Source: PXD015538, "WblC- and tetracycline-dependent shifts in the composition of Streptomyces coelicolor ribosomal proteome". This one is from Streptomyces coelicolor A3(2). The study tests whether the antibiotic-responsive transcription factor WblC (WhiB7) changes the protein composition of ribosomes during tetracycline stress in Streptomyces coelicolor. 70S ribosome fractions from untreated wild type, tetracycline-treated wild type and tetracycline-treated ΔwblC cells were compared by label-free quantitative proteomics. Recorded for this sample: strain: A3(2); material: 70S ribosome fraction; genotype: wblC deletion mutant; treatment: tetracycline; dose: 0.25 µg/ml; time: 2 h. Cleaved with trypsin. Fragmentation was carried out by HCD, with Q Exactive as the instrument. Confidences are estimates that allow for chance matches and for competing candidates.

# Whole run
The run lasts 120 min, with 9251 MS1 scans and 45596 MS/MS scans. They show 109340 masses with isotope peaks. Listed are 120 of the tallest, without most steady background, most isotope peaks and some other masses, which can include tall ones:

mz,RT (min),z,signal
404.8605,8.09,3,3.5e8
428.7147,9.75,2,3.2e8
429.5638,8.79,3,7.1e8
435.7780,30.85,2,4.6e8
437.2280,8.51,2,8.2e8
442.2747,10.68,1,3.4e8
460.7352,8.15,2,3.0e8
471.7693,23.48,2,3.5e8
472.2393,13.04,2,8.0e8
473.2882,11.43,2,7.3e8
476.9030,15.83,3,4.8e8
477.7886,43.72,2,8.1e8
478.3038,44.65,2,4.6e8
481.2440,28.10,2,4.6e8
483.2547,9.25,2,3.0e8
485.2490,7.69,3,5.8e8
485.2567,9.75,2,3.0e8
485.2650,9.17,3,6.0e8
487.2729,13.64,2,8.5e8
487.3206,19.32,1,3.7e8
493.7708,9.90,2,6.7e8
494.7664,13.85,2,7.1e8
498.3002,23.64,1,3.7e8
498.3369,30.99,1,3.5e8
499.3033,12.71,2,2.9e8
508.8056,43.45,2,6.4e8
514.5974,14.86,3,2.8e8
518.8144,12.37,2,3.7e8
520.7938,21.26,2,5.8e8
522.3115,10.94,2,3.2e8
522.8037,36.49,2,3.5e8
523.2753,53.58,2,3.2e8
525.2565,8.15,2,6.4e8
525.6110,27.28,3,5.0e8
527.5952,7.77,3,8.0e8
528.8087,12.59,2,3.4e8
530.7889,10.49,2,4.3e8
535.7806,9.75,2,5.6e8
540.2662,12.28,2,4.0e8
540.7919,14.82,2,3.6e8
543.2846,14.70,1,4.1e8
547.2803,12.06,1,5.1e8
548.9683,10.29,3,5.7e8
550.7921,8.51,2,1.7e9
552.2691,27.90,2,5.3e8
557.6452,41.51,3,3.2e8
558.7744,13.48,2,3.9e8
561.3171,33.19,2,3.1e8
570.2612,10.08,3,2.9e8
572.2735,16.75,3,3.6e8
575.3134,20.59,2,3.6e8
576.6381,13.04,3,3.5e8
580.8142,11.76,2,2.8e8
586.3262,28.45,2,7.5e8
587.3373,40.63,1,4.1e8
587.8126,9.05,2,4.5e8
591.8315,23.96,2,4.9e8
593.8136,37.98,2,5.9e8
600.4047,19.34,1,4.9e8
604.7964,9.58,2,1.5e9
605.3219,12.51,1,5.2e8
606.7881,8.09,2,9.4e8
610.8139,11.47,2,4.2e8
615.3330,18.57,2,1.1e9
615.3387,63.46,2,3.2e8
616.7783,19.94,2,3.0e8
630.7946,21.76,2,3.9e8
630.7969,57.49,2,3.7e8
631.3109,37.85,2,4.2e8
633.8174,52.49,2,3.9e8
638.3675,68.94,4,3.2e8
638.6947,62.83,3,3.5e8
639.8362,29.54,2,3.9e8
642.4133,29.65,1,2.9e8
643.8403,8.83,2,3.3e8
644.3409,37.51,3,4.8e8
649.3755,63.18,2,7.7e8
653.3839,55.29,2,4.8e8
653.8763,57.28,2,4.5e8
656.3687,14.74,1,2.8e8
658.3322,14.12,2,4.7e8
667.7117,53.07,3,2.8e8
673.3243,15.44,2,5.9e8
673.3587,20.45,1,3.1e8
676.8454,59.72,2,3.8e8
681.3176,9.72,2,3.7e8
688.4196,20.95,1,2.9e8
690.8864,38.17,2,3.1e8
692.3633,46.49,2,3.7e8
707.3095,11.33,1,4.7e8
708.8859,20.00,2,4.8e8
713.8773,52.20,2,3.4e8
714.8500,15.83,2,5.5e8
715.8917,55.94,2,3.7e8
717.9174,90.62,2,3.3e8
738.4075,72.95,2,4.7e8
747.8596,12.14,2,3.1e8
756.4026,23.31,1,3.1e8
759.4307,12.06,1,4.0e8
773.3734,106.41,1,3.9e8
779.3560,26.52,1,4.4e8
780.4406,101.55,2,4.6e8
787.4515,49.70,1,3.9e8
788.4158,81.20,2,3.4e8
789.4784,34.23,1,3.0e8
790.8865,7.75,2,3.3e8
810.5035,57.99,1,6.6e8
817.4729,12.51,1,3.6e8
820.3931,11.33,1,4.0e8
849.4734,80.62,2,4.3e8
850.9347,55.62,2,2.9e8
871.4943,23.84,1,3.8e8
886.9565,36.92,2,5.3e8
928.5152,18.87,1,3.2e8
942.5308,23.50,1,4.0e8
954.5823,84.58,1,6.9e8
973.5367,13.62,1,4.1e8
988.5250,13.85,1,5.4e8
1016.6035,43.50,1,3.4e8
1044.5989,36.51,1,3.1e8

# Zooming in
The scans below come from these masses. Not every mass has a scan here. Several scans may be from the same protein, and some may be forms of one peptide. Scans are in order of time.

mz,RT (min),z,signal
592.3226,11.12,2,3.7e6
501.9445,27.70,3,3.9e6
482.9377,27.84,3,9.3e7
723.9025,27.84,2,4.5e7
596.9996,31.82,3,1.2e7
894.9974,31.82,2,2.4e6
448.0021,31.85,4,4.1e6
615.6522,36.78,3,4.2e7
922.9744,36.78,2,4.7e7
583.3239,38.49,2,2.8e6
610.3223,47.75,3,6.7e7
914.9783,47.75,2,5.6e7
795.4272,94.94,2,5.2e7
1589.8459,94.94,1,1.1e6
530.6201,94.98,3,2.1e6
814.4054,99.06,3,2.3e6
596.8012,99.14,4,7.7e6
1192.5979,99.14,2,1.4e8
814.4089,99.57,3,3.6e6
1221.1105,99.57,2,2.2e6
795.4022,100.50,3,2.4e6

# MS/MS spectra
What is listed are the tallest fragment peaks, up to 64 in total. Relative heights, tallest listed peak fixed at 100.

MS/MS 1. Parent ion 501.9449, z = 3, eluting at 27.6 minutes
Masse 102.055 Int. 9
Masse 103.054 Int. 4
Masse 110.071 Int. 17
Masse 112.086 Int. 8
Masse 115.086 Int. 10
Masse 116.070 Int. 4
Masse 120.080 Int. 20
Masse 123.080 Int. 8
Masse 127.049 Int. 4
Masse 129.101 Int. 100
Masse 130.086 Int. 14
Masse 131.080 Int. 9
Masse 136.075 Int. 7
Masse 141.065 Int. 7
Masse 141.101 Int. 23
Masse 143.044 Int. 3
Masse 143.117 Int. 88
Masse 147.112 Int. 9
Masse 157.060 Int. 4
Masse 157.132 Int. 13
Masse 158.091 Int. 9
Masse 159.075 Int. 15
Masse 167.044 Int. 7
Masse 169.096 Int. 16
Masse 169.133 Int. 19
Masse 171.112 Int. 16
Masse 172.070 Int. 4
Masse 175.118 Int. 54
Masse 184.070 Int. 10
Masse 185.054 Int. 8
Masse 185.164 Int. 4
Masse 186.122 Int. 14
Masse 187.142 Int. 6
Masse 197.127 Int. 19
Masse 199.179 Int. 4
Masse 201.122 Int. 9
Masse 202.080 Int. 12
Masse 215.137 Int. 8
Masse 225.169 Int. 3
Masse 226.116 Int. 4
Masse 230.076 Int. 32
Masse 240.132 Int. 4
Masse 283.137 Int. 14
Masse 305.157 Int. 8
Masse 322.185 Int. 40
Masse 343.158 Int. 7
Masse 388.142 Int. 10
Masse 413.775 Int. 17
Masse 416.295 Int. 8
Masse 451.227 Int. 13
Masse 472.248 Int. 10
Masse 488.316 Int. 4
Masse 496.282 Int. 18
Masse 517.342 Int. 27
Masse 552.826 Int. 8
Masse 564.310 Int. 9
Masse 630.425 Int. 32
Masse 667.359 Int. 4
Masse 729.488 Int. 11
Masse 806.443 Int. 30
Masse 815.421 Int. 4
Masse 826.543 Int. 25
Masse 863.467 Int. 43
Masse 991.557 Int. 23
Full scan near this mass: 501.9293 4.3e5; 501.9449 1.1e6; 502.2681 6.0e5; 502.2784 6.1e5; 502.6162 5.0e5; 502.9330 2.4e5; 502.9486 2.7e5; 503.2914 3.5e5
Rank 1: AVNDIKGGK(+57.02)IEFR (medium)
Source protein: Large ribosomal subunit protein uL1 (rplA, P48950), if the peptide is right
Matched peaks: 102.06 (imm(E)), 112.09 (imm(R-NH3)), 120.08 (imm(F)), 143.12 (a2), 158.09 (y1-NH3), 171.11 (b2), 175.12 (y1), 226.12 (y3 2+), 305.16 (y2-NH3), 322.19 (y2), 343.16 (int(NDI)), 451.23 (y3), 496.28 (y8 2+), 552.83 (y9 2+), 564.31 (y4), 667.36 (y11 2+), 806.44 (y6), 863.47 (y7), 991.56 (y8)

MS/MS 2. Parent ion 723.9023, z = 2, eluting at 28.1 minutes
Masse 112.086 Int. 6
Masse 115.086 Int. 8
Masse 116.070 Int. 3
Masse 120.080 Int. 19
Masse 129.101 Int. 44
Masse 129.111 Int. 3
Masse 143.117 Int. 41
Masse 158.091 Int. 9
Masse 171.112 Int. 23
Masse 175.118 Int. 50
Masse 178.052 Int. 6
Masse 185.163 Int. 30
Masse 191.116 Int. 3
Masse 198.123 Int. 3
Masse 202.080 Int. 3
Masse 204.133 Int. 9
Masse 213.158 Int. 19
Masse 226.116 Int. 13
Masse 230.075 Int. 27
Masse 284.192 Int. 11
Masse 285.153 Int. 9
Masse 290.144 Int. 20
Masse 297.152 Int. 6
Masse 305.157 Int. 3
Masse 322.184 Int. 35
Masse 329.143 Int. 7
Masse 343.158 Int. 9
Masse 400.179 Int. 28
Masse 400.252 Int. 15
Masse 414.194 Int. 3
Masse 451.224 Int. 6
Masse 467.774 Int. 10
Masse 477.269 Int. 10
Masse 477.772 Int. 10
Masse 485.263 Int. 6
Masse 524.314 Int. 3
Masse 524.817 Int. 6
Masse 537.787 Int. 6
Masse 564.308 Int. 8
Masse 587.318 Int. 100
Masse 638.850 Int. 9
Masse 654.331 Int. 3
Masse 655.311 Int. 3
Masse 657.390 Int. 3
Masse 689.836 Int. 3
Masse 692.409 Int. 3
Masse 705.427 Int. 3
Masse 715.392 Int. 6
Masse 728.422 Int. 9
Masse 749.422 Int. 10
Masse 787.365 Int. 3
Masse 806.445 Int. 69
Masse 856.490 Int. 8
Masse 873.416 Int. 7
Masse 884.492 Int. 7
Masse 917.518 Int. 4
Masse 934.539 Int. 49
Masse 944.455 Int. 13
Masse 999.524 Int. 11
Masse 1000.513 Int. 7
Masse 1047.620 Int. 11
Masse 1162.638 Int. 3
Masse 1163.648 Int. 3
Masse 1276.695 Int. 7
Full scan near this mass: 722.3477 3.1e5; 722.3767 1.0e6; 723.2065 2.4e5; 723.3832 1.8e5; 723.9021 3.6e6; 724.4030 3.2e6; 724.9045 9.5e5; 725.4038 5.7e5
Rank 1: AVNDIKGGKIEFR (high)
Source protein: Large ribosomal subunit protein uL1 (rplA, P48950)
Matched peaks: 112.09 (imm(R-NH3)), 120.08 (imm(F)), 129.11 (imm(R)), 143.12 (a2), 158.09 (y1-NH3), 171.11 (b2), 175.12 (y1), 202.08 (int(ND-CO)), 230.08 (int(ND)), 285.15 (b3), 305.16 (y2-NH3), 322.18 (y2), 329.14 (int(VND)), 343.16 (int(NDI)), 400.18 (b4), 451.22 (y3), 467.77 (y8 2+), 524.31 (y9 2+), 564.31 (y4), 638.85 (y11 2+), 692.41 (y5), 715.39 (precursor-NH3 2+), 749.42 (y6), 806.45 (y7), 917.52 (y8-NH3), 934.54 (y8), 1047.62 (y9), 1162.64 (y10), 1163.65 (y10 isotope), 1276.70 (y11)

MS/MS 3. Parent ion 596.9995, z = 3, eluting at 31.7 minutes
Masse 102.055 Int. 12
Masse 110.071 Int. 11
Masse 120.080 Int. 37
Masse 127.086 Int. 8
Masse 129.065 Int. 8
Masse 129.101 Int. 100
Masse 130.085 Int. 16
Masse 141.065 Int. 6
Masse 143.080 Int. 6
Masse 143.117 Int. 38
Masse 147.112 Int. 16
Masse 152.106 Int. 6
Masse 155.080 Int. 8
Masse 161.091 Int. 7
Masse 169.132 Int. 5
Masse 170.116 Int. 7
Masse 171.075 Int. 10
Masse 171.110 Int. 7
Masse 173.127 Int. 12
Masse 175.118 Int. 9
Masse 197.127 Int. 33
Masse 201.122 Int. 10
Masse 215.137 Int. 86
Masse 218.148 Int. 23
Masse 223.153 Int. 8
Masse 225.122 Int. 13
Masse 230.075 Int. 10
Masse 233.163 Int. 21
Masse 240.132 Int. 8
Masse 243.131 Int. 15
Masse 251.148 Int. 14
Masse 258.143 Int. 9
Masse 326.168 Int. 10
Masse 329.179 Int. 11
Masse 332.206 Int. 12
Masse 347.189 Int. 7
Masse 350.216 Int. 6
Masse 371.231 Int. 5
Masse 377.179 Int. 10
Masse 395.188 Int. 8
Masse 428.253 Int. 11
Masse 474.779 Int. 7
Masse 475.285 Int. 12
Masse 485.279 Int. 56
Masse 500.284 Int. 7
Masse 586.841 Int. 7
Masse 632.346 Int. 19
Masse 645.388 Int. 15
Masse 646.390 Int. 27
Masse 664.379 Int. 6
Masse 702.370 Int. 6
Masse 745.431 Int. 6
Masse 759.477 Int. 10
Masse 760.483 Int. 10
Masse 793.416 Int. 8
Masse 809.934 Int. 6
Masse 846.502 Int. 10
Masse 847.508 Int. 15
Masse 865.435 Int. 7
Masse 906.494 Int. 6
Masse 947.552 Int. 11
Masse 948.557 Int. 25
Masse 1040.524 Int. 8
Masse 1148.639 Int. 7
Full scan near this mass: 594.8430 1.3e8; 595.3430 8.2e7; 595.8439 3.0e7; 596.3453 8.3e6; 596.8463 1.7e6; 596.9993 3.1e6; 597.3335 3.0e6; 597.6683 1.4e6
Against scan 2, this peptide measures about 342.19 Da heavier. Shared peaks include scan 2's b2. Moved by the same mass, divided by the ion's charge: scan 2's y2 to 664.38 (y5 here), y3 to 793.42 (y6 here), y4 to 906.49 (y7 here), y7 to 1148.64 (y10 here), y11 2+ to 809.93 (y14 2+ here).
Rank 1: AVNDIKGGKIEFRVDK (fairly high)
Source protein: Large ribosomal subunit protein uL1 (rplA, P48950)
Matched peaks: 102.06 (imm(E)), 120.08 (imm(F)), 129.10 (y1-H2O), 130.09 (y1-NH3), 143.12 (a2), 147.11 (y1), 171.11 (b2), 500.28 (y4-NH3), 664.38 (y5), 793.42 (y6), 809.93 (y14 2+), 906.49 (y7), 1148.64 (y10)

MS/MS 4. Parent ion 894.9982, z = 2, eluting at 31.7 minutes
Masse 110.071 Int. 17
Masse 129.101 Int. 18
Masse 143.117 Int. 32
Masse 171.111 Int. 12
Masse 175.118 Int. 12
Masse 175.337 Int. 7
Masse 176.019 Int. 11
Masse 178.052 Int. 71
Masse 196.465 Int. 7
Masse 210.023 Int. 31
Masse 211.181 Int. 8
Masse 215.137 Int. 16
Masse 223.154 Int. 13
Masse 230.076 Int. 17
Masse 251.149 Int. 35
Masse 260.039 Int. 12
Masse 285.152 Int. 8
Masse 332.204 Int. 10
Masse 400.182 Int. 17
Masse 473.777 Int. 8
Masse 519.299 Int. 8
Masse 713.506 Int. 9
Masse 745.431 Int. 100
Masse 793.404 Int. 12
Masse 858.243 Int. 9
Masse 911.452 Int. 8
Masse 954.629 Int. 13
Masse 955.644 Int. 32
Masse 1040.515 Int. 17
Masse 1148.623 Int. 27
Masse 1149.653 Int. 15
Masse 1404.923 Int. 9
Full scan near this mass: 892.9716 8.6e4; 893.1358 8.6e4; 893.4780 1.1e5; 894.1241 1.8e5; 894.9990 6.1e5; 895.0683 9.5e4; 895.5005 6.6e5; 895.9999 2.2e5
The same neutral mass as scan 3, in a different charge state and at about the same time. Shared peaks include that scan's b2, y6 and y10.
Rank 1: AVNDIKGGKIEFRVDK (fairly high)
Source protein: Large ribosomal subunit protein uL1 (rplA, P48950)
Matched peaks: 129.10 (y1-H2O), 143.12 (a2), 171.11 (b2), 285.15 (b3), 400.18 (b4), 793.40 (y6), 1148.62 (y10)

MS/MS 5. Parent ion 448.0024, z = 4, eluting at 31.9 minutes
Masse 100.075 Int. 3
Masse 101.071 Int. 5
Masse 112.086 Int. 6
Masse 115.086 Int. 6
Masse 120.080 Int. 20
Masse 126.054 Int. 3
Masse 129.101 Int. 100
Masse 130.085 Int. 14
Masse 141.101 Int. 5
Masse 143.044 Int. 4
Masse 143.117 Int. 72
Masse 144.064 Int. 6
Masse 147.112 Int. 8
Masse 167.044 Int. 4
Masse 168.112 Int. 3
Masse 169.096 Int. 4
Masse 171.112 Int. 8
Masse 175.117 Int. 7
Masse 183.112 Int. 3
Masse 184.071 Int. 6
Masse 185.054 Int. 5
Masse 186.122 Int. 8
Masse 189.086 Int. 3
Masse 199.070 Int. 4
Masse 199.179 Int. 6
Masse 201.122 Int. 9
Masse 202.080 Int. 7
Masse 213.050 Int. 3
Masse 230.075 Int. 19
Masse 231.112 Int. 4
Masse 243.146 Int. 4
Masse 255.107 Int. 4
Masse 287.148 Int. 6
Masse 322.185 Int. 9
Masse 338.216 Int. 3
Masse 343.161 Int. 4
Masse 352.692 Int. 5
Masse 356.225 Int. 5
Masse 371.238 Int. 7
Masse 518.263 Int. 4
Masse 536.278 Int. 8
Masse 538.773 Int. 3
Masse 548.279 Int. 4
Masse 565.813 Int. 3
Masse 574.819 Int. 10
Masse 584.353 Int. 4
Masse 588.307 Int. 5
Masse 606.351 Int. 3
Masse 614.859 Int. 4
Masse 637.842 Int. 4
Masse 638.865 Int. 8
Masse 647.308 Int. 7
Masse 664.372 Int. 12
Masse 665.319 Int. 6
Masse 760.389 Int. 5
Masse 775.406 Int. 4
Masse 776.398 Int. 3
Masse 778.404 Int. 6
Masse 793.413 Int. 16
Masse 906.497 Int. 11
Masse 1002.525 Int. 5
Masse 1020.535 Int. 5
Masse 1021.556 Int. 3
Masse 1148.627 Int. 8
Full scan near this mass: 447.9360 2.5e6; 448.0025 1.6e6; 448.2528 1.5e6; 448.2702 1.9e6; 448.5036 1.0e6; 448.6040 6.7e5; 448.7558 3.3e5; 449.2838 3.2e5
Same neutral mass as scan 4, at another charge and at about the same time. Shared peaks include scan 4's b2, y6 and y10.
Rank 1: AVNDIKGGKIEFRVDK (fairly high)
Source protein: Large ribosomal subunit protein uL1 (rplA, P48950)
Matched peaks: 112.09 (imm(R-NH3)), 120.08 (imm(F)), 129.10 (y1-H2O), 130.09 (y1-NH3), 143.12 (a2), 147.11 (y1), 171.11 (b2), 343.16 (int(NDI)), 356.23 (int(IKGG)), 371.24 (int(KGGK)), 518.26 (int(FRVD)), 565.81 (y10-H2O 2+), 574.82 (y10 2+), 638.87 (y11 2+), 664.37 (y5), 775.41 (y6-H2O), 793.41 (y6), 906.50 (y7), 1148.63 (y10)

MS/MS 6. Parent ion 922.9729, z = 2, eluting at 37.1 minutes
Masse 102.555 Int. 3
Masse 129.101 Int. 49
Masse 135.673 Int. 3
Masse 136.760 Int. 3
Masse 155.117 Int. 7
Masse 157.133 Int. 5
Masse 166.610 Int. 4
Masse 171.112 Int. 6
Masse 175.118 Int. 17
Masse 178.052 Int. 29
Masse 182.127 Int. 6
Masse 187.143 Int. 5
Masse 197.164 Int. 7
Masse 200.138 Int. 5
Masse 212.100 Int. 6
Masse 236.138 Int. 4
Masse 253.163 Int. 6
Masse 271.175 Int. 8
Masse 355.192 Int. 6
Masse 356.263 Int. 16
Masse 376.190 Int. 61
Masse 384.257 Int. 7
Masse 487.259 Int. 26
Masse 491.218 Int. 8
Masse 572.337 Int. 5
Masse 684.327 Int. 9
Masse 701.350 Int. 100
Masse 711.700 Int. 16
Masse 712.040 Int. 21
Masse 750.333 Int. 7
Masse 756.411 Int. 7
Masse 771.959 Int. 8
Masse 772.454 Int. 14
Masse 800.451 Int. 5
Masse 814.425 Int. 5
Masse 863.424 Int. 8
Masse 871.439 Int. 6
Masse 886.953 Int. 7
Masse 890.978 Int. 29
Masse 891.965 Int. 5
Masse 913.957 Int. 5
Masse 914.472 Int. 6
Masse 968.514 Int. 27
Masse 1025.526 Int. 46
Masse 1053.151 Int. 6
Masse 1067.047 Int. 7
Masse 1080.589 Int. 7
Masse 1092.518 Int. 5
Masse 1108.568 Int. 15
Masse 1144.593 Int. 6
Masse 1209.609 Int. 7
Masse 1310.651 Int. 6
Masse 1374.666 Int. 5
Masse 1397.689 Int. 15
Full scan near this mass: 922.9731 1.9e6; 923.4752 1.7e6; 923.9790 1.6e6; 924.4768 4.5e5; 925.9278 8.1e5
Rank 1: KAALSTTM(+15.99)GPGIPLDSNR (high)
Source protein: Large ribosomal subunit protein uL1 (rplA, P48950)
Matched peaks: 171.11 (int(GI)), 175.12 (y1), 182.13 (b2-H2O), 200.14 (b2), 212.10 (int(GPG)), 253.16 (b3-H2O), 271.18 (b3), 356.26 (a4), 376.19 (y3), 384.26 (b4), 491.22 (y4), 572.34 (b6), 684.33 (y6-NH3), 701.35 (y6), 814.43 (y7), 890.98 (precursor-CH4SO 2+), 913.96 (precursor-H2O 2+), 914.47 (precursor-NH3 2+), 968.51 (y9), 1025.53 (y10), 1080.59 (b12-CH4SO), 1108.57 (y11-CH4SO), 1144.59 (b12), 1209.61 (y12-CH4SO), 1374.67 (y13), 1397.69 (y14-CH4SO)

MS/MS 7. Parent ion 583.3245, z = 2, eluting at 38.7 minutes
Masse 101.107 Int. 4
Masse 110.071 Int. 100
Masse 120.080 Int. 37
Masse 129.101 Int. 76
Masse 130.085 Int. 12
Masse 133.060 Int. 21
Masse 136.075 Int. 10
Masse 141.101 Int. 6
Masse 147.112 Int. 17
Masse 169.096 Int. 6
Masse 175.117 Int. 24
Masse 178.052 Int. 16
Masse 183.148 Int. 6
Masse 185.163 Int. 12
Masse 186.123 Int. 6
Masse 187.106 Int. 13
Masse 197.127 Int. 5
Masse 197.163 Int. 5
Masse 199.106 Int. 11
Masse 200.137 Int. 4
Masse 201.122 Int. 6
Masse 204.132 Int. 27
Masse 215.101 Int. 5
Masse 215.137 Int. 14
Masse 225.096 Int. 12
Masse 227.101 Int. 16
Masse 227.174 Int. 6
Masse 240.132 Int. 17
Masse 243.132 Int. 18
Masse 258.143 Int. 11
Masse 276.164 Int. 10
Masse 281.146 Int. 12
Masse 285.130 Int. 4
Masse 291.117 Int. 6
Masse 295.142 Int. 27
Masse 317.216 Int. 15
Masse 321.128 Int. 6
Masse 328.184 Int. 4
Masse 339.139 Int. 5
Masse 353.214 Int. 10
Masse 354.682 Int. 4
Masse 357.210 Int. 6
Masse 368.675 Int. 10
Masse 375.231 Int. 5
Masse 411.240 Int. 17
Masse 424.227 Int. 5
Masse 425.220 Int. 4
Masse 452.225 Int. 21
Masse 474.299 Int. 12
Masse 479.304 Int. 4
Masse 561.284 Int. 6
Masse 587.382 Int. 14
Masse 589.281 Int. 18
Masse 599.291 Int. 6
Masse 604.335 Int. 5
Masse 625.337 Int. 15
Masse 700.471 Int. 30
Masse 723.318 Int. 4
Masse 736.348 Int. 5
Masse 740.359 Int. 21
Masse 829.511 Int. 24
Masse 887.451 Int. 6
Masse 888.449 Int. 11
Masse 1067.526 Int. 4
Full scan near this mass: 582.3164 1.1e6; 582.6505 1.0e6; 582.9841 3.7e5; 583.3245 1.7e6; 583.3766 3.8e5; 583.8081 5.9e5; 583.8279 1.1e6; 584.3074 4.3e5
Rank 1: HSNLHFIIGK (high)
Source protein: Large ribosomal subunit protein uL1 (rplA, P48950)
Matched peaks: 101.11 (imm(K)), 110.07 (imm(H)), 120.08 (imm(F)), 129.10 (y1-H2O), 130.09 (y1-NH3), 147.11 (y1), 186.12 (y2-H2O), 187.11 (y2-NH3), 204.13 (y2), 225.10 (b2), 295.14 (b5 2+), 317.22 (y3), 321.13 (b3-H2O), 339.14 (b3), 368.68 (b6 2+), 424.23 (a4), 425.22 (b7 2+), 452.23 (b4), 561.28 (a5), 589.28 (b5), 736.35 (b6)

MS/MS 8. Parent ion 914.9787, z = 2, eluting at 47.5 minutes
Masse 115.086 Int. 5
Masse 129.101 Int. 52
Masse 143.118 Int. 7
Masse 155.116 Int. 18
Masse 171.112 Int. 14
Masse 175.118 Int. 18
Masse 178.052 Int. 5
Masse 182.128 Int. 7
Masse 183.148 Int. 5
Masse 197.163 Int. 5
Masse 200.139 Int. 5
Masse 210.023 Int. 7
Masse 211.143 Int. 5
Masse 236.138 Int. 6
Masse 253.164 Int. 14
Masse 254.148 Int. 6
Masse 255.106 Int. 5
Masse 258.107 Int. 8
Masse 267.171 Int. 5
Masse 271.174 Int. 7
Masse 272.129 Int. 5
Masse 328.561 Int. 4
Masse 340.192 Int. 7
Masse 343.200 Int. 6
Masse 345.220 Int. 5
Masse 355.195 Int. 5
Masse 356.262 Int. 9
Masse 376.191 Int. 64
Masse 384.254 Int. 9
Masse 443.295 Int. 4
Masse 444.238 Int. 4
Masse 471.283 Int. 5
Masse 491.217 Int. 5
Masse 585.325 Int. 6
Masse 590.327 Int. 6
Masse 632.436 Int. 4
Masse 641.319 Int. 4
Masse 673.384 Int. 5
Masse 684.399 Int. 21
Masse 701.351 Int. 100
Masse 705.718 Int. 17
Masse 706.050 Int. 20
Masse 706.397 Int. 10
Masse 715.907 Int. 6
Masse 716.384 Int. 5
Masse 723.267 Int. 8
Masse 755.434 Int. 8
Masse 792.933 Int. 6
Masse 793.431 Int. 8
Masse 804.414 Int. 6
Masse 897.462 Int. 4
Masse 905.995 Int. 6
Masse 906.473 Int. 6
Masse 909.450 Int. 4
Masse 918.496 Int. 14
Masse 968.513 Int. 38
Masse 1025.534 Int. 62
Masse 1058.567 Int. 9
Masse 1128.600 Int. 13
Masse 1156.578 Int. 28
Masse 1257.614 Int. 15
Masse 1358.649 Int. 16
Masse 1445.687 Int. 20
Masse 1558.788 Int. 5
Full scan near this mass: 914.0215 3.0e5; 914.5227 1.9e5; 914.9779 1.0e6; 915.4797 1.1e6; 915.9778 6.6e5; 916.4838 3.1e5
Compared with scan 6, the neutral mass is about 15.99 Da lighter. Recurring here: scan 6's b3, b4, y1, y3, y4, y6, y9 and y10. Shifted by that mass: that scan's b12 to 1128.60, y13 to 1358.65.
Rank 1: KAALSTTMGPGIPLDSNR (high)
Source protein: Large ribosomal subunit protein uL1 (rplA, P48950)
Matched peaks: 143.12 (int(GI-CO)), 171.11 (int(GI)), 175.12 (y1), 182.13 (b2-H2O), 183.15 (int(IP-CO)), 200.14 (b2), 211.14 (int(IP)), 253.16 (b3-H2O), 254.15 (b3-NH3), 271.17 (b3), 272.13 (y2-NH3), 356.26 (a4), 376.19 (y3), 384.25 (b4), 443.30 (a5), 471.28 (b5), 491.22 (y4), 673.38 (b7), 701.35 (y6), 804.41 (b8), 906.47 (precursor-NH3 2+), 968.51 (y9), 1025.53 (y10), 1128.60 (b12), 1156.58 (y11), 1257.61 (y12), 1358.65 (y13), 1445.69 (y14), 1558.79 (y15)

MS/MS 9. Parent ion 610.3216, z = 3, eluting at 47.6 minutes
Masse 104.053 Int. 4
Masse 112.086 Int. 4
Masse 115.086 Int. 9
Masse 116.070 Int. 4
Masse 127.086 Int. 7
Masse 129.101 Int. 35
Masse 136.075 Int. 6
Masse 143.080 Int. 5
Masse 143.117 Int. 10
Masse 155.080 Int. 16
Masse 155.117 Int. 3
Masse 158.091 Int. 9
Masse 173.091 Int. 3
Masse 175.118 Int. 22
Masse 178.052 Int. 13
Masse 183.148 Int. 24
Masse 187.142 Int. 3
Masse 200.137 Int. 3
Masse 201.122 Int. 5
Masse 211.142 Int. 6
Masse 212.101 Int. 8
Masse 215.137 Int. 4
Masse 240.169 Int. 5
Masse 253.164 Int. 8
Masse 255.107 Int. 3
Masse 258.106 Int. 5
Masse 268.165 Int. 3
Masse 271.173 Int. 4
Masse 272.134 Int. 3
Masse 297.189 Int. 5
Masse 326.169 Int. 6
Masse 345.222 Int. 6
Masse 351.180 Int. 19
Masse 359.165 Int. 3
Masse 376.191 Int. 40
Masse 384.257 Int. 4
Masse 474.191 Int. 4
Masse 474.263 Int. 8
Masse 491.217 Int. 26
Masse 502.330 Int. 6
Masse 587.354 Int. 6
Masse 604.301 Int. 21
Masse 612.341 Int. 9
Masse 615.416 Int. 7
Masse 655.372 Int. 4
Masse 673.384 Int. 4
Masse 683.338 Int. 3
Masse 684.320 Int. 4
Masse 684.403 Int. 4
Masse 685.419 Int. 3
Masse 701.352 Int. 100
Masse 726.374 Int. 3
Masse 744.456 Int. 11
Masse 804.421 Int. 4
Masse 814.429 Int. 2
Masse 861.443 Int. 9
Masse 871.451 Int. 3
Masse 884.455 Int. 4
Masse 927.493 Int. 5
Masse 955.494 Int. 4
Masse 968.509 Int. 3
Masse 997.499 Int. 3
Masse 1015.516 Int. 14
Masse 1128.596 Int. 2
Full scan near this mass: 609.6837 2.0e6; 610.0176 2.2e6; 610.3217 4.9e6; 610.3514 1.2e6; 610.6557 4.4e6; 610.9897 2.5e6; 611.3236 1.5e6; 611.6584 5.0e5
The same neutral mass as scan 8, at another charge and at about the same time. Recurring here: scan 8's b7, b8, b12, y1, y3, y4, y6 and y9.
Rank 1: KAALSTTMGPGIPLDSNR (high)
Source protein: Large ribosomal subunit protein uL1 (rplA, P48950)
Matched peaks: 104.05 (imm(M)), 112.09 (imm(R-NH3)), 115.09 (int(AA-CO)), 127.09 (b3-H2O 2+), 143.08 (int(AA)), 155.08 (int(GP)), 158.09 (y1-NH3), 175.12 (y1), 183.15 (int(IP-CO)), 200.14 (b2), 201.12 (int(LS)), 211.14 (int(IP)), 212.10 (int(GPG)), 253.16 (b3-H2O), 268.17 (int(PGI)), 271.17 (b3), 272.13 (y2-NH3), 326.17 (int(PLD)), 351.18 (y6 2+), 359.17 (y3-NH3), 376.19 (y3), 384.26 (b4), 474.19 (y4-NH3), 491.22 (y4), 604.30 (y5), 655.37 (b7-H2O), 673.38 (b7), 683.34 (y6-H2O), 684.32 (y6-NH3), 701.35 (y6), 804.42 (b8), 814.43 (y7), 861.44 (b9), 871.45 (y8), 968.51 (y9), 997.50 (b11-H2O), 1015.52 (b11), 1128.60 (b12)

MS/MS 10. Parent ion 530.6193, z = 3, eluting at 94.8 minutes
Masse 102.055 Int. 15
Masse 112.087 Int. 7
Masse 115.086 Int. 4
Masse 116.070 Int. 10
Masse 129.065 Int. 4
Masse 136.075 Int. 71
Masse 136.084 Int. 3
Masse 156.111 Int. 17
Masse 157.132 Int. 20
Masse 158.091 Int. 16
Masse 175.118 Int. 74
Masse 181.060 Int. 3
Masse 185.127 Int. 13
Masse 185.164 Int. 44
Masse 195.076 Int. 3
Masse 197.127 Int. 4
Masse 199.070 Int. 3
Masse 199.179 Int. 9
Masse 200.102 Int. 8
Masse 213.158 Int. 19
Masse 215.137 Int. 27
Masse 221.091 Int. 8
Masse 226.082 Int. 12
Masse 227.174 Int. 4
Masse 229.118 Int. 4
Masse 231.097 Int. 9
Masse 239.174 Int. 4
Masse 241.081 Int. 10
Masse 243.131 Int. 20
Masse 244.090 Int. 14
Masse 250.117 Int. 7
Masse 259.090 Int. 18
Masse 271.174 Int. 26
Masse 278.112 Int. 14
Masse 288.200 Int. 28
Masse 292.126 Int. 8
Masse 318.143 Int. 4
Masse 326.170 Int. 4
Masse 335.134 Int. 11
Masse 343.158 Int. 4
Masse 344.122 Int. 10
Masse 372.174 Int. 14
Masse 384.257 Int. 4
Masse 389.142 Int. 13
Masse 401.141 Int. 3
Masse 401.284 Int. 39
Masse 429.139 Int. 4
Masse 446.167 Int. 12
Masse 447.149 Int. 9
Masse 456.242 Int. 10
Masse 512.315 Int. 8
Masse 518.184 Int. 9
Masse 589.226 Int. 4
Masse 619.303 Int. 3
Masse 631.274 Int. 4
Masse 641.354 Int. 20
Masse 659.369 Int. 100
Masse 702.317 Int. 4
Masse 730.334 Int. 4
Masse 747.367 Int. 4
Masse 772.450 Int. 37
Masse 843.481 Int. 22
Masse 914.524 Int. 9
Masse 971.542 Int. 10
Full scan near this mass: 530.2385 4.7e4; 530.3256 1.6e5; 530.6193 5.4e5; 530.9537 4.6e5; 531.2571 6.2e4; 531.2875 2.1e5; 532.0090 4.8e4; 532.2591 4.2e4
Rank 1: LVENYGAALEEILR (high)
Source protein: Large ribosomal subunit protein uL1 (rplA, P48950)
Matched peaks: 102.06 (imm(E)), 112.09 (imm(R-NH3)), 129.07 (int(GA)), 136.08 (imm(Y)), 157.13 (int(AL-CO)), 158.09 (y1-NH3), 175.12 (y1), 185.13 (int(AL)), 185.16 (a2), 199.18 (int(IL-CO)), 200.10 (int(GAA)), 213.16 (b2), 215.14 (int(LE-CO)), 221.09 (int(YG)), 226.08 (int(EN-H2O)), 227.17 (int(IL)), 229.12 (int(VE)), 231.10 (int(EE-CO)), 241.08 (int(EE-H2O)), 243.13 (int(LE)), 244.09 (int(EN)), 250.12 (int(NY-CO)), 259.09 (int(EE)), 271.17 (y2-NH3), 278.11 (int(NY)), 288.20 (y2), 292.13 (int(YGA)), 335.13 (int(NYG)), 343.16 (int(VEN)), 372.17 (int(LEE)), 384.26 (y3-NH3), 401.28 (y3), 456.24 (b4), 512.32 (y4-H2O), 619.30 (b5), 641.35 (y5-H2O), 659.37 (y5), 730.33 (b7-NH3), 747.37 (b7), 772.45 (y6), 843.48 (y7), 914.52 (y8), 971.54 (y9)

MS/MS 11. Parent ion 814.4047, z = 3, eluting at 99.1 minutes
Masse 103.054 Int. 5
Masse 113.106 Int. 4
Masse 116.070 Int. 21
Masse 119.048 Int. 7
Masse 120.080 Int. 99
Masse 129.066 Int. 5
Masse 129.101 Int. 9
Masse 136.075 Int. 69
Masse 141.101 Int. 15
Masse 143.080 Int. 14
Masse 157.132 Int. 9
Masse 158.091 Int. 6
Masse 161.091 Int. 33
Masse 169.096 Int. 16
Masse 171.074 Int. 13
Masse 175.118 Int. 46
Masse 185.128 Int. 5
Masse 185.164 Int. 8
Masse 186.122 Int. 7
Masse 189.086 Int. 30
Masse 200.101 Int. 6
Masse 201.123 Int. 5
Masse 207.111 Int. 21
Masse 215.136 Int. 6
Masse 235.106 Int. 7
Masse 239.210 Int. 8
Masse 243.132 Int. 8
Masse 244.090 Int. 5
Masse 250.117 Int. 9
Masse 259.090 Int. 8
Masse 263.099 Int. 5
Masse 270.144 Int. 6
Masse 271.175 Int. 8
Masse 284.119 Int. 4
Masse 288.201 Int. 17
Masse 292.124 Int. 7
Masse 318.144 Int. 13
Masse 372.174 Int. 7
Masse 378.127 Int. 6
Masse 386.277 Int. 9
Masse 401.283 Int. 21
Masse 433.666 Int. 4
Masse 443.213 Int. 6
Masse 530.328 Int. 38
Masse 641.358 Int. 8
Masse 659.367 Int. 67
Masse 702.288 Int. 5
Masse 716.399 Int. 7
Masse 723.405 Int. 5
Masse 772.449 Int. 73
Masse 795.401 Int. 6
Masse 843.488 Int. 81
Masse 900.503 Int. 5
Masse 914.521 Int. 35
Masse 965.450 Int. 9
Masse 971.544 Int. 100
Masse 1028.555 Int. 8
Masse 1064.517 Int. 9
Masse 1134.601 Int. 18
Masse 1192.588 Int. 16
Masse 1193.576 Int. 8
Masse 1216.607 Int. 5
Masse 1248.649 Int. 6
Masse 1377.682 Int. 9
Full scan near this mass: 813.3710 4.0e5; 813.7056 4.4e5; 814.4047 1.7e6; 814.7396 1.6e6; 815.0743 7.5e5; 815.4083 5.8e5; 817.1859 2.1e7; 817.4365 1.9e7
Compared with scan 10, this peptide measures about 851.36 Da heavier. Shared peaks include that scan's y1, y2, y3, y5, y6, y7, y8 and y9. Moved by the same mass: scan 10's b2 to 1064.52 (b9 here).
Rank 1: TSFDDTK(+57.02)LVENYGAALEEILR (low); alternatively TSFDD(+57.02)TKLVENYGAALEEILR (very low); alternatively TSFD(+57.02)DTKLVENYGAALEEILR (very low)
The peaks do not settle the modification site.
Source protein: Large ribosomal subunit protein uL1 (rplA, P48950), if the peptide is right
Matched peaks for the first candidate: 120.08 (imm(F)), 129.07 (int(GA)), 136.08 (imm(Y)), 143.08 (int(AA)), 157.13 (int(AL-CO)), 158.09 (y1-NH3), 161.09 (a2), 171.07 (b2-H2O), 175.12 (y1), 185.13 (int(AL)), 189.09 (b2), 200.10 (int(GAA)), 207.11 (int(SF-CO)), 215.14 (int(LE-CO)), 235.11 (int(SF)), 243.13 (int(LE)), 244.09 (int(EN)), 259.09 (int(EE)), 263.10 (int(FD)), 271.18 (y2-NH3), 288.20 (y2), 292.12 (int(YGA)), 318.14 (b3-H2O), 372.17 (int(LEE)), 378.13 (int(FDD)), 401.28 (y3), 443.21 (int(ALEE)), 530.33 (y4), 641.36 (y5-H2O), 659.37 (y5), 772.45 (y6), 843.49 (y7), 914.52 (y8), 965.45 (b8), 971.54 (y9), 1064.52 (b9), 1134.60 (y10), 1248.65 (y11), 1377.68 (y12)

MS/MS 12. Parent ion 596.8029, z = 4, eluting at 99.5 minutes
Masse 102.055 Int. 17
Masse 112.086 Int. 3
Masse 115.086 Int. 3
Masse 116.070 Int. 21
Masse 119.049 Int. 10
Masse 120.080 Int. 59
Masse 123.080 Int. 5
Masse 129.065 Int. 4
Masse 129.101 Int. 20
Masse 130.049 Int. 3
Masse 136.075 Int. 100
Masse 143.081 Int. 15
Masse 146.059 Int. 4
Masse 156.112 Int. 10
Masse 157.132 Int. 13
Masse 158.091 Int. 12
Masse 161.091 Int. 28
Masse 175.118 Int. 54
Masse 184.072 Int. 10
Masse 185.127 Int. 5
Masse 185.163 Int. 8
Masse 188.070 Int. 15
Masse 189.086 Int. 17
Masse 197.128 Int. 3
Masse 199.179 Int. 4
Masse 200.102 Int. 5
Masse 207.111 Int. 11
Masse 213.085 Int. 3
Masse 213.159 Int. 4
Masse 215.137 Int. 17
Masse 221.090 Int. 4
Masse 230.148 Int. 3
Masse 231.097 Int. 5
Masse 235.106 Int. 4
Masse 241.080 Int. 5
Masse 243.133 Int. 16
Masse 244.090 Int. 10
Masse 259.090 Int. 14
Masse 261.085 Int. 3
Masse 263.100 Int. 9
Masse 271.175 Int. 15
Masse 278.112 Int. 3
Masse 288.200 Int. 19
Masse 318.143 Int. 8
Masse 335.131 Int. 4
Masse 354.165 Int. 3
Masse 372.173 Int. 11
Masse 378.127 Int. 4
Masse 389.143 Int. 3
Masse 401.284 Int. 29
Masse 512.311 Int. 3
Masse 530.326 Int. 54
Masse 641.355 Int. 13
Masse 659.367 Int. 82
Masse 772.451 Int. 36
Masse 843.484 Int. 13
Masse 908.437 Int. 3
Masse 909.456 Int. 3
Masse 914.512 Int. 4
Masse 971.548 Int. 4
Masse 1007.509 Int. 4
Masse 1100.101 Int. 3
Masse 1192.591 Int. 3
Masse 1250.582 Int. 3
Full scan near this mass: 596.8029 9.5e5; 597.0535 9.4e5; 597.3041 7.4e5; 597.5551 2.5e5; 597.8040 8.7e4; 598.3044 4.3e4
Against scan 10, the neutral mass is about 794.35 Da heavier. The peaks in common include that scan's y1, y2, y3, y5, y6, y7 and y9. Moved by the same mass: scan 10's b2 to 1007.51 (b9 here), b4 to 1250.58 (b11 here).
Rank 1: TSFDDTKLVENYGAALEEILR (high)
Source protein: Large ribosomal subunit protein uL1 (rplA, P48950)
Matched peaks: 102.06 (imm(E)), 112.09 (imm(R-NH3)), 115.09 (int(AA-CO)), 120.08 (imm(F)), 129.07 (int(GA)), 136.08 (imm(Y)), 143.08 (int(AA)), 157.13 (int(AL-CO)), 158.09 (y1-NH3), 161.09 (a2), 175.12 (y1), 185.13 (int(AL)), 185.16 (int(LV-CO)), 189.09 (b2), 200.10 (int(GAA)), 207.11 (int(SF-CO)), 213.16 (int(LV)), 215.14 (int(LE-CO)), 221.09 (int(YG)), 230.15 (int(TK)), 231.10 (int(EE-CO)), 235.11 (int(SF)), 241.08 (int(EE-H2O)), 243.13 (int(LE)), 244.09 (int(EN)), 259.09 (int(EE)), 263.10 (int(FD)), 271.18 (y2-NH3), 278.11 (int(NY)), 288.20 (y2), 318.14 (b3-H2O), 335.13 (int(NYG)), 354.17 (int(LEE-H2O)), 372.17 (int(LEE)), 378.13 (int(FDD)), 401.28 (y3), 512.31 (y4-H2O), 530.33 (y4), 641.36 (y5-H2O), 659.37 (y5), 772.45 (y6), 843.48 (y7), 908.44 (b8), 971.55 (y9), 1007.51 (b9), 1192.59 (precursor 2+), 1250.58 (b11)

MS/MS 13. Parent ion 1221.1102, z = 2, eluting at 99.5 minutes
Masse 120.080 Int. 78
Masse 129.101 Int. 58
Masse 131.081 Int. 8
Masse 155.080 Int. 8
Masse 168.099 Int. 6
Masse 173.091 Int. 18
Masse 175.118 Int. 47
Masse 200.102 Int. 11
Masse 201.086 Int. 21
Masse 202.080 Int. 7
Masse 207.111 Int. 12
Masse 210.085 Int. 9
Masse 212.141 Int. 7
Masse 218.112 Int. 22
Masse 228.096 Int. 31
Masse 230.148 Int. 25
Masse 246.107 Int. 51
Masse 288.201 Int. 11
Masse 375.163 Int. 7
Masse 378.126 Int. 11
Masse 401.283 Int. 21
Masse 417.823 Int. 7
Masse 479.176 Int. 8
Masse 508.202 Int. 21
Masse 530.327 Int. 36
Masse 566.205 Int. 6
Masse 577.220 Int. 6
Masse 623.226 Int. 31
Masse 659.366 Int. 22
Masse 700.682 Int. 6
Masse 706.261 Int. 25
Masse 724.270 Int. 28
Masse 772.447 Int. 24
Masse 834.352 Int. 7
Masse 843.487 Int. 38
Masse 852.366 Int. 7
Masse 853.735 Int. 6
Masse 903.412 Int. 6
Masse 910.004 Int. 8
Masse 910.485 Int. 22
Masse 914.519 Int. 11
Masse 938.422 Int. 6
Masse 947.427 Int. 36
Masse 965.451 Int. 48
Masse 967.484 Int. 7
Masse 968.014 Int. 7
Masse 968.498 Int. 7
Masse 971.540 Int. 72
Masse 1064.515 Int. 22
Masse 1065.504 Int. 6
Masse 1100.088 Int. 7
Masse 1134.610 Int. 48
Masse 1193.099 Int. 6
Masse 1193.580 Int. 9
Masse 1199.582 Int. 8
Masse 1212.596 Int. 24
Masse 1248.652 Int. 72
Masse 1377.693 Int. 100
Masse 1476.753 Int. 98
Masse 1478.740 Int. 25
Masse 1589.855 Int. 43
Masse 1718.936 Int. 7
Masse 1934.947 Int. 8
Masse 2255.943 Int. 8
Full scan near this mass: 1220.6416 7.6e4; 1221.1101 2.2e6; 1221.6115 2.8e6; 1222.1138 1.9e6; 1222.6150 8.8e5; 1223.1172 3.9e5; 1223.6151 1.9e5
Against scan 12, this peptide measures about 57.02 Da heavier. The peaks in common include that scan's y1, y2, y3, y4, y5, y6, y7 and y9. Moved by the same mass: that scan's b2 to 246.11, b8 to 965.45, b9 to 1064.52.
Rank 1: (+57.02)-TSFDDTKLVENYGAALEEILR (medium)
Source protein: Large ribosomal subunit protein uL1 (rplA, P48950), if the peptide is right
Matched peaks: 120.08 (imm(F)), 131.08 (a1), 175.12 (y1), 200.10 (int(GAA)), 218.11 (a2), 228.10 (b2-H2O), 230.15 (int(TK)), 246.11 (b2), 288.20 (y2), 375.16 (b3-H2O), 378.13 (int(FDD)), 401.28 (y3), 479.18 (int(FDDT)), 508.20 (b4), 530.33 (y4), 623.23 (b5), 659.37 (y5), 706.26 (b6-H2O), 724.27 (b6), 772.45 (y6), 834.35 (b7-H2O), 843.49 (y7), 852.37 (b7), 910.00 (y16 2+), 914.52 (y8), 947.43 (b8-H2O), 965.45 (b8), 971.54 (y9), 1064.52 (b9), 1134.61 (y10), 1212.60 (precursor-NH3 2+), 1248.65 (y11), 1377.69 (y12), 1476.75 (y13), 1589.86 (y14)

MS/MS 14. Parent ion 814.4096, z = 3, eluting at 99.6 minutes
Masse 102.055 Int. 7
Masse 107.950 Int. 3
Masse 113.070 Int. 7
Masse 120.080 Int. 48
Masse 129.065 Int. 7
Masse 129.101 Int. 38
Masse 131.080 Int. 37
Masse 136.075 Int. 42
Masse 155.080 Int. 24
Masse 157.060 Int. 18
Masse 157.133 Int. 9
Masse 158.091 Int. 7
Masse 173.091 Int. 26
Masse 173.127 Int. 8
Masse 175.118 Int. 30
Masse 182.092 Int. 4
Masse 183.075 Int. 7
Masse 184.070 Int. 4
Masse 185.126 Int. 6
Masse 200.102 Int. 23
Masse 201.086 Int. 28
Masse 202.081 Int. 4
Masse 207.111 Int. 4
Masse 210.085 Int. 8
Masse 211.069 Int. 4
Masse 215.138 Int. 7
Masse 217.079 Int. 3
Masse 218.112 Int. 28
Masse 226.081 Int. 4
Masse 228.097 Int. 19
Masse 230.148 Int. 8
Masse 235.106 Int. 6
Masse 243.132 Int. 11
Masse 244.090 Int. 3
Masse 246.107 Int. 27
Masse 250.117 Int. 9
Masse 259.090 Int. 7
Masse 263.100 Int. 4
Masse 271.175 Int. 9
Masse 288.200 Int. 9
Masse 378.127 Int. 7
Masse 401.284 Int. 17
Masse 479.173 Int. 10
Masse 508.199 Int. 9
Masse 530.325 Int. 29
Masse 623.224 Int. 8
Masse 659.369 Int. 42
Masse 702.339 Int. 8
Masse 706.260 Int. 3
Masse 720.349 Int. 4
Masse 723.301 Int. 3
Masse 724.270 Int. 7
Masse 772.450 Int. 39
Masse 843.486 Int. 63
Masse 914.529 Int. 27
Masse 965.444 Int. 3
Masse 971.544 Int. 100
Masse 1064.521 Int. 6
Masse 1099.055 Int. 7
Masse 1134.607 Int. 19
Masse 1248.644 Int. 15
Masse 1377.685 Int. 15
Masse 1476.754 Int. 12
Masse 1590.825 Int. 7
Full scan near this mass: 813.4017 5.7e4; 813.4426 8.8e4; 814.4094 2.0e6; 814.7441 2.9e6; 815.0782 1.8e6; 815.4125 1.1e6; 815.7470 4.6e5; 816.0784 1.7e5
Relative to scan 12, the neutral mass is about 57.02 Da heavier. Shared peaks include that scan's y1, y2, y3, y4, y5, y6, y7 and y9. Moved by the same mass: scan 12's b2 to 246.11, b8 to 965.44, b9 to 1064.52.
Rank 1: (+57.02)-TSFDDTKLVENYGAALEEILR (medium)
Source protein: Large ribosomal subunit protein uL1 (rplA, P48950), if the peptide is right
Matched peaks: 102.06 (imm(E)), 120.08 (imm(F)), 129.07 (int(GA)), 131.08 (a1), 136.08 (imm(Y)), 157.13 (int(AL-CO)), 158.09 (y1-NH3), 175.12 (y1), 185.13 (int(AL)), 200.10 (int(GAA)), 207.11 (int(SF-CO)), 215.14 (int(LE-CO)), 217.08 (int(DT)), 218.11 (a2), 226.08 (int(EN-H2O)), 228.10 (b2-H2O), 230.15 (int(TK)), 235.11 (int(SF)), 243.13 (int(LE)), 244.09 (int(EN)), 246.11 (b2), 259.09 (int(EE)), 263.10 (int(FD)), 271.18 (y2-NH3), 288.20 (y2), 378.13 (int(FDD)), 401.28 (y3), 479.17 (int(FDDT)), 508.20 (b4), 530.33 (y4), 623.22 (b5), 659.37 (y5), 706.26 (b6-H2O), 724.27 (b6), 772.45 (y6), 843.49 (y7), 914.53 (y8), 965.44 (b8), 971.54 (y9), 1064.52 (b9), 1134.61 (y10), 1248.64 (y11), 1377.69 (y12), 1476.75 (y13)

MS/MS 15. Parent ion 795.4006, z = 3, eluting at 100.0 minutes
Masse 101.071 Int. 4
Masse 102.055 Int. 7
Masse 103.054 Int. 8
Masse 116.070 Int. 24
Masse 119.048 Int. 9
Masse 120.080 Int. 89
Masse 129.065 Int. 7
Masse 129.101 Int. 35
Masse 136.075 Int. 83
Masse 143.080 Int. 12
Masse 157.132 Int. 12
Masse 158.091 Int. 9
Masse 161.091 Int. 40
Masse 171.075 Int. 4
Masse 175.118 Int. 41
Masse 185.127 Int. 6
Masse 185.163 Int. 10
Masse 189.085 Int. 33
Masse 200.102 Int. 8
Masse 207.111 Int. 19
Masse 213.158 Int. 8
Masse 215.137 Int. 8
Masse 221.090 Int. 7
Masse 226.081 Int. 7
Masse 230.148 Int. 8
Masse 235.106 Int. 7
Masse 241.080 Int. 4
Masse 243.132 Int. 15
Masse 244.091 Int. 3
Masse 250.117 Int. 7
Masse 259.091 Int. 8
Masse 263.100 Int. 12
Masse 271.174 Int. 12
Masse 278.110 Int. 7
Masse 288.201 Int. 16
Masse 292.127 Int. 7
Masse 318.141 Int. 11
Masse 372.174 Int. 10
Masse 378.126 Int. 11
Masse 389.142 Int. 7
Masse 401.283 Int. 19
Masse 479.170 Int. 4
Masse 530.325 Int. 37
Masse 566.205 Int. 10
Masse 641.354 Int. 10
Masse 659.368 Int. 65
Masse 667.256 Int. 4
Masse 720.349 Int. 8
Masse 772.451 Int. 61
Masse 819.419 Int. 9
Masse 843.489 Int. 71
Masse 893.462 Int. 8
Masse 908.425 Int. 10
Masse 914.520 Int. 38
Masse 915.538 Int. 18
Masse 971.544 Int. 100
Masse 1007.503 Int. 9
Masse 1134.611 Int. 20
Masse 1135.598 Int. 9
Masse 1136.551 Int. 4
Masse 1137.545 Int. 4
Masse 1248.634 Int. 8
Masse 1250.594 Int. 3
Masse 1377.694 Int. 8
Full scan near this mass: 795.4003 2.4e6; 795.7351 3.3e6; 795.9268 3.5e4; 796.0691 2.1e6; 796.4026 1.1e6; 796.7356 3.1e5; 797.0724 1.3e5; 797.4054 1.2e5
Same neutral mass as scan 12, at another charge and at about the same time. Shared peaks include scan 12's y1, y2, y3, y4, y5, y6, y7 and y9.
Rank 1: TSFDDTKLVENYGAALEEILR (high)
Source protein: Large ribosomal subunit protein uL1 (rplA, P48950)
Matched peaks: 101.07 (int(GA-CO)), 102.06 (imm(E)), 120.08 (imm(F)), 129.07 (int(GA)), 136.08 (imm(Y)), 143.08 (int(AA)), 157.13 (int(AL-CO)), 158.09 (y1-NH3), 161.09 (a2), 171.08 (b2-H2O), 175.12 (y1), 185.13 (int(AL)), 185.16 (int(LV-CO)), 189.09 (b2), 200.10 (int(GAA)), 207.11 (int(SF-CO)), 213.16 (int(LV)), 215.14 (int(LE-CO)), 221.09 (int(YG)), 226.08 (int(EN-H2O)), 230.15 (int(TK)), 235.11 (int(SF)), 241.08 (int(EE-H2O)), 243.13 (int(LE)), 244.09 (int(EN)), 250.12 (int(NY-CO)), 259.09 (int(EE)), 263.10 (int(FD)), 271.17 (y2-NH3), 278.11 (int(NY)), 288.20 (y2), 292.13 (int(YGA)), 318.14 (b3-H2O), 372.17 (int(LEE)), 378.13 (int(FDD)), 401.28 (y3), 479.17 (int(FDDT)), 530.33 (y4), 566.21 (b5), 641.35 (y5-H2O), 659.37 (y5), 667.26 (b6), 772.45 (y6), 843.49 (y7), 908.43 (b8), 914.52 (y8), 971.54 (y9), 1007.50 (b9), 1134.61 (y10), 1136.55 (b10), 1137.55 (b10 isotope), 1248.63 (y11), 1250.59 (b11), 1377.69 (y12)

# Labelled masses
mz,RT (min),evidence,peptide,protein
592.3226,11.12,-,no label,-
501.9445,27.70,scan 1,AVNDIKGGK(+57.02)IEFR (uncertain),"rplA, if the peptide is right"
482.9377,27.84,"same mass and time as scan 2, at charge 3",AVNDIKGGKIEFR,rplA
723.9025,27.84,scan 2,AVNDIKGGKIEFR,rplA
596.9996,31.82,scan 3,AVNDIKGGKIEFRVDK,rplA
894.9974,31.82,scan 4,AVNDIKGGKIEFRVDK,rplA
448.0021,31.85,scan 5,AVNDIKGGKIEFRVDK,rplA
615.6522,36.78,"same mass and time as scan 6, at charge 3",KAALSTTM(+15.99)GPGIPLDSNR,rplA
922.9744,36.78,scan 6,KAALSTTM(+15.99)GPGIPLDSNR,rplA
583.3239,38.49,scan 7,HSNLHFIIGK,rplA
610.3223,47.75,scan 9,KAALSTTMGPGIPLDSNR,rplA
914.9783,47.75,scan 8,KAALSTTMGPGIPLDSNR,rplA
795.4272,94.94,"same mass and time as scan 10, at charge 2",LVENYGAALEEILR,rplA
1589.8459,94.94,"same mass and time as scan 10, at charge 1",LVENYGAALEEILR,rplA
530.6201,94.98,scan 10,LVENYGAALEEILR,rplA
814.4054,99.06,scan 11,TSFDDTK(+57.02)LVENYGAALEEILR (uncertain),"rplA, if the peptide is right"
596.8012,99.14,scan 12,TSFDDTKLVENYGAALEEILR,rplA
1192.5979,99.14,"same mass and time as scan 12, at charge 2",TSFDDTKLVENYGAALEEILR,rplA
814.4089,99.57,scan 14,(+57.02)-TSFDDTKLVENYGAALEEILR (uncertain),"rplA, if the peptide is right"
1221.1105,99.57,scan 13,(+57.02)-TSFDDTKLVENYGAALEEILR (uncertain),"rplA, if the peptide is right"
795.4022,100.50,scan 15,TSFDDTKLVENYGAALEEILR,rplA

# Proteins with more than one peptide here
- Scans 2, 3, 4, 5, 6, 7, 8, 9, 10, 12 and 15: 6 peptides of Large ribosomal subunit protein uL1 (rplA, P48950). These scans cover residues 152-198 and 211-228 of its 241 residues. Scans 1, 11, 13 and 14 may belong here too.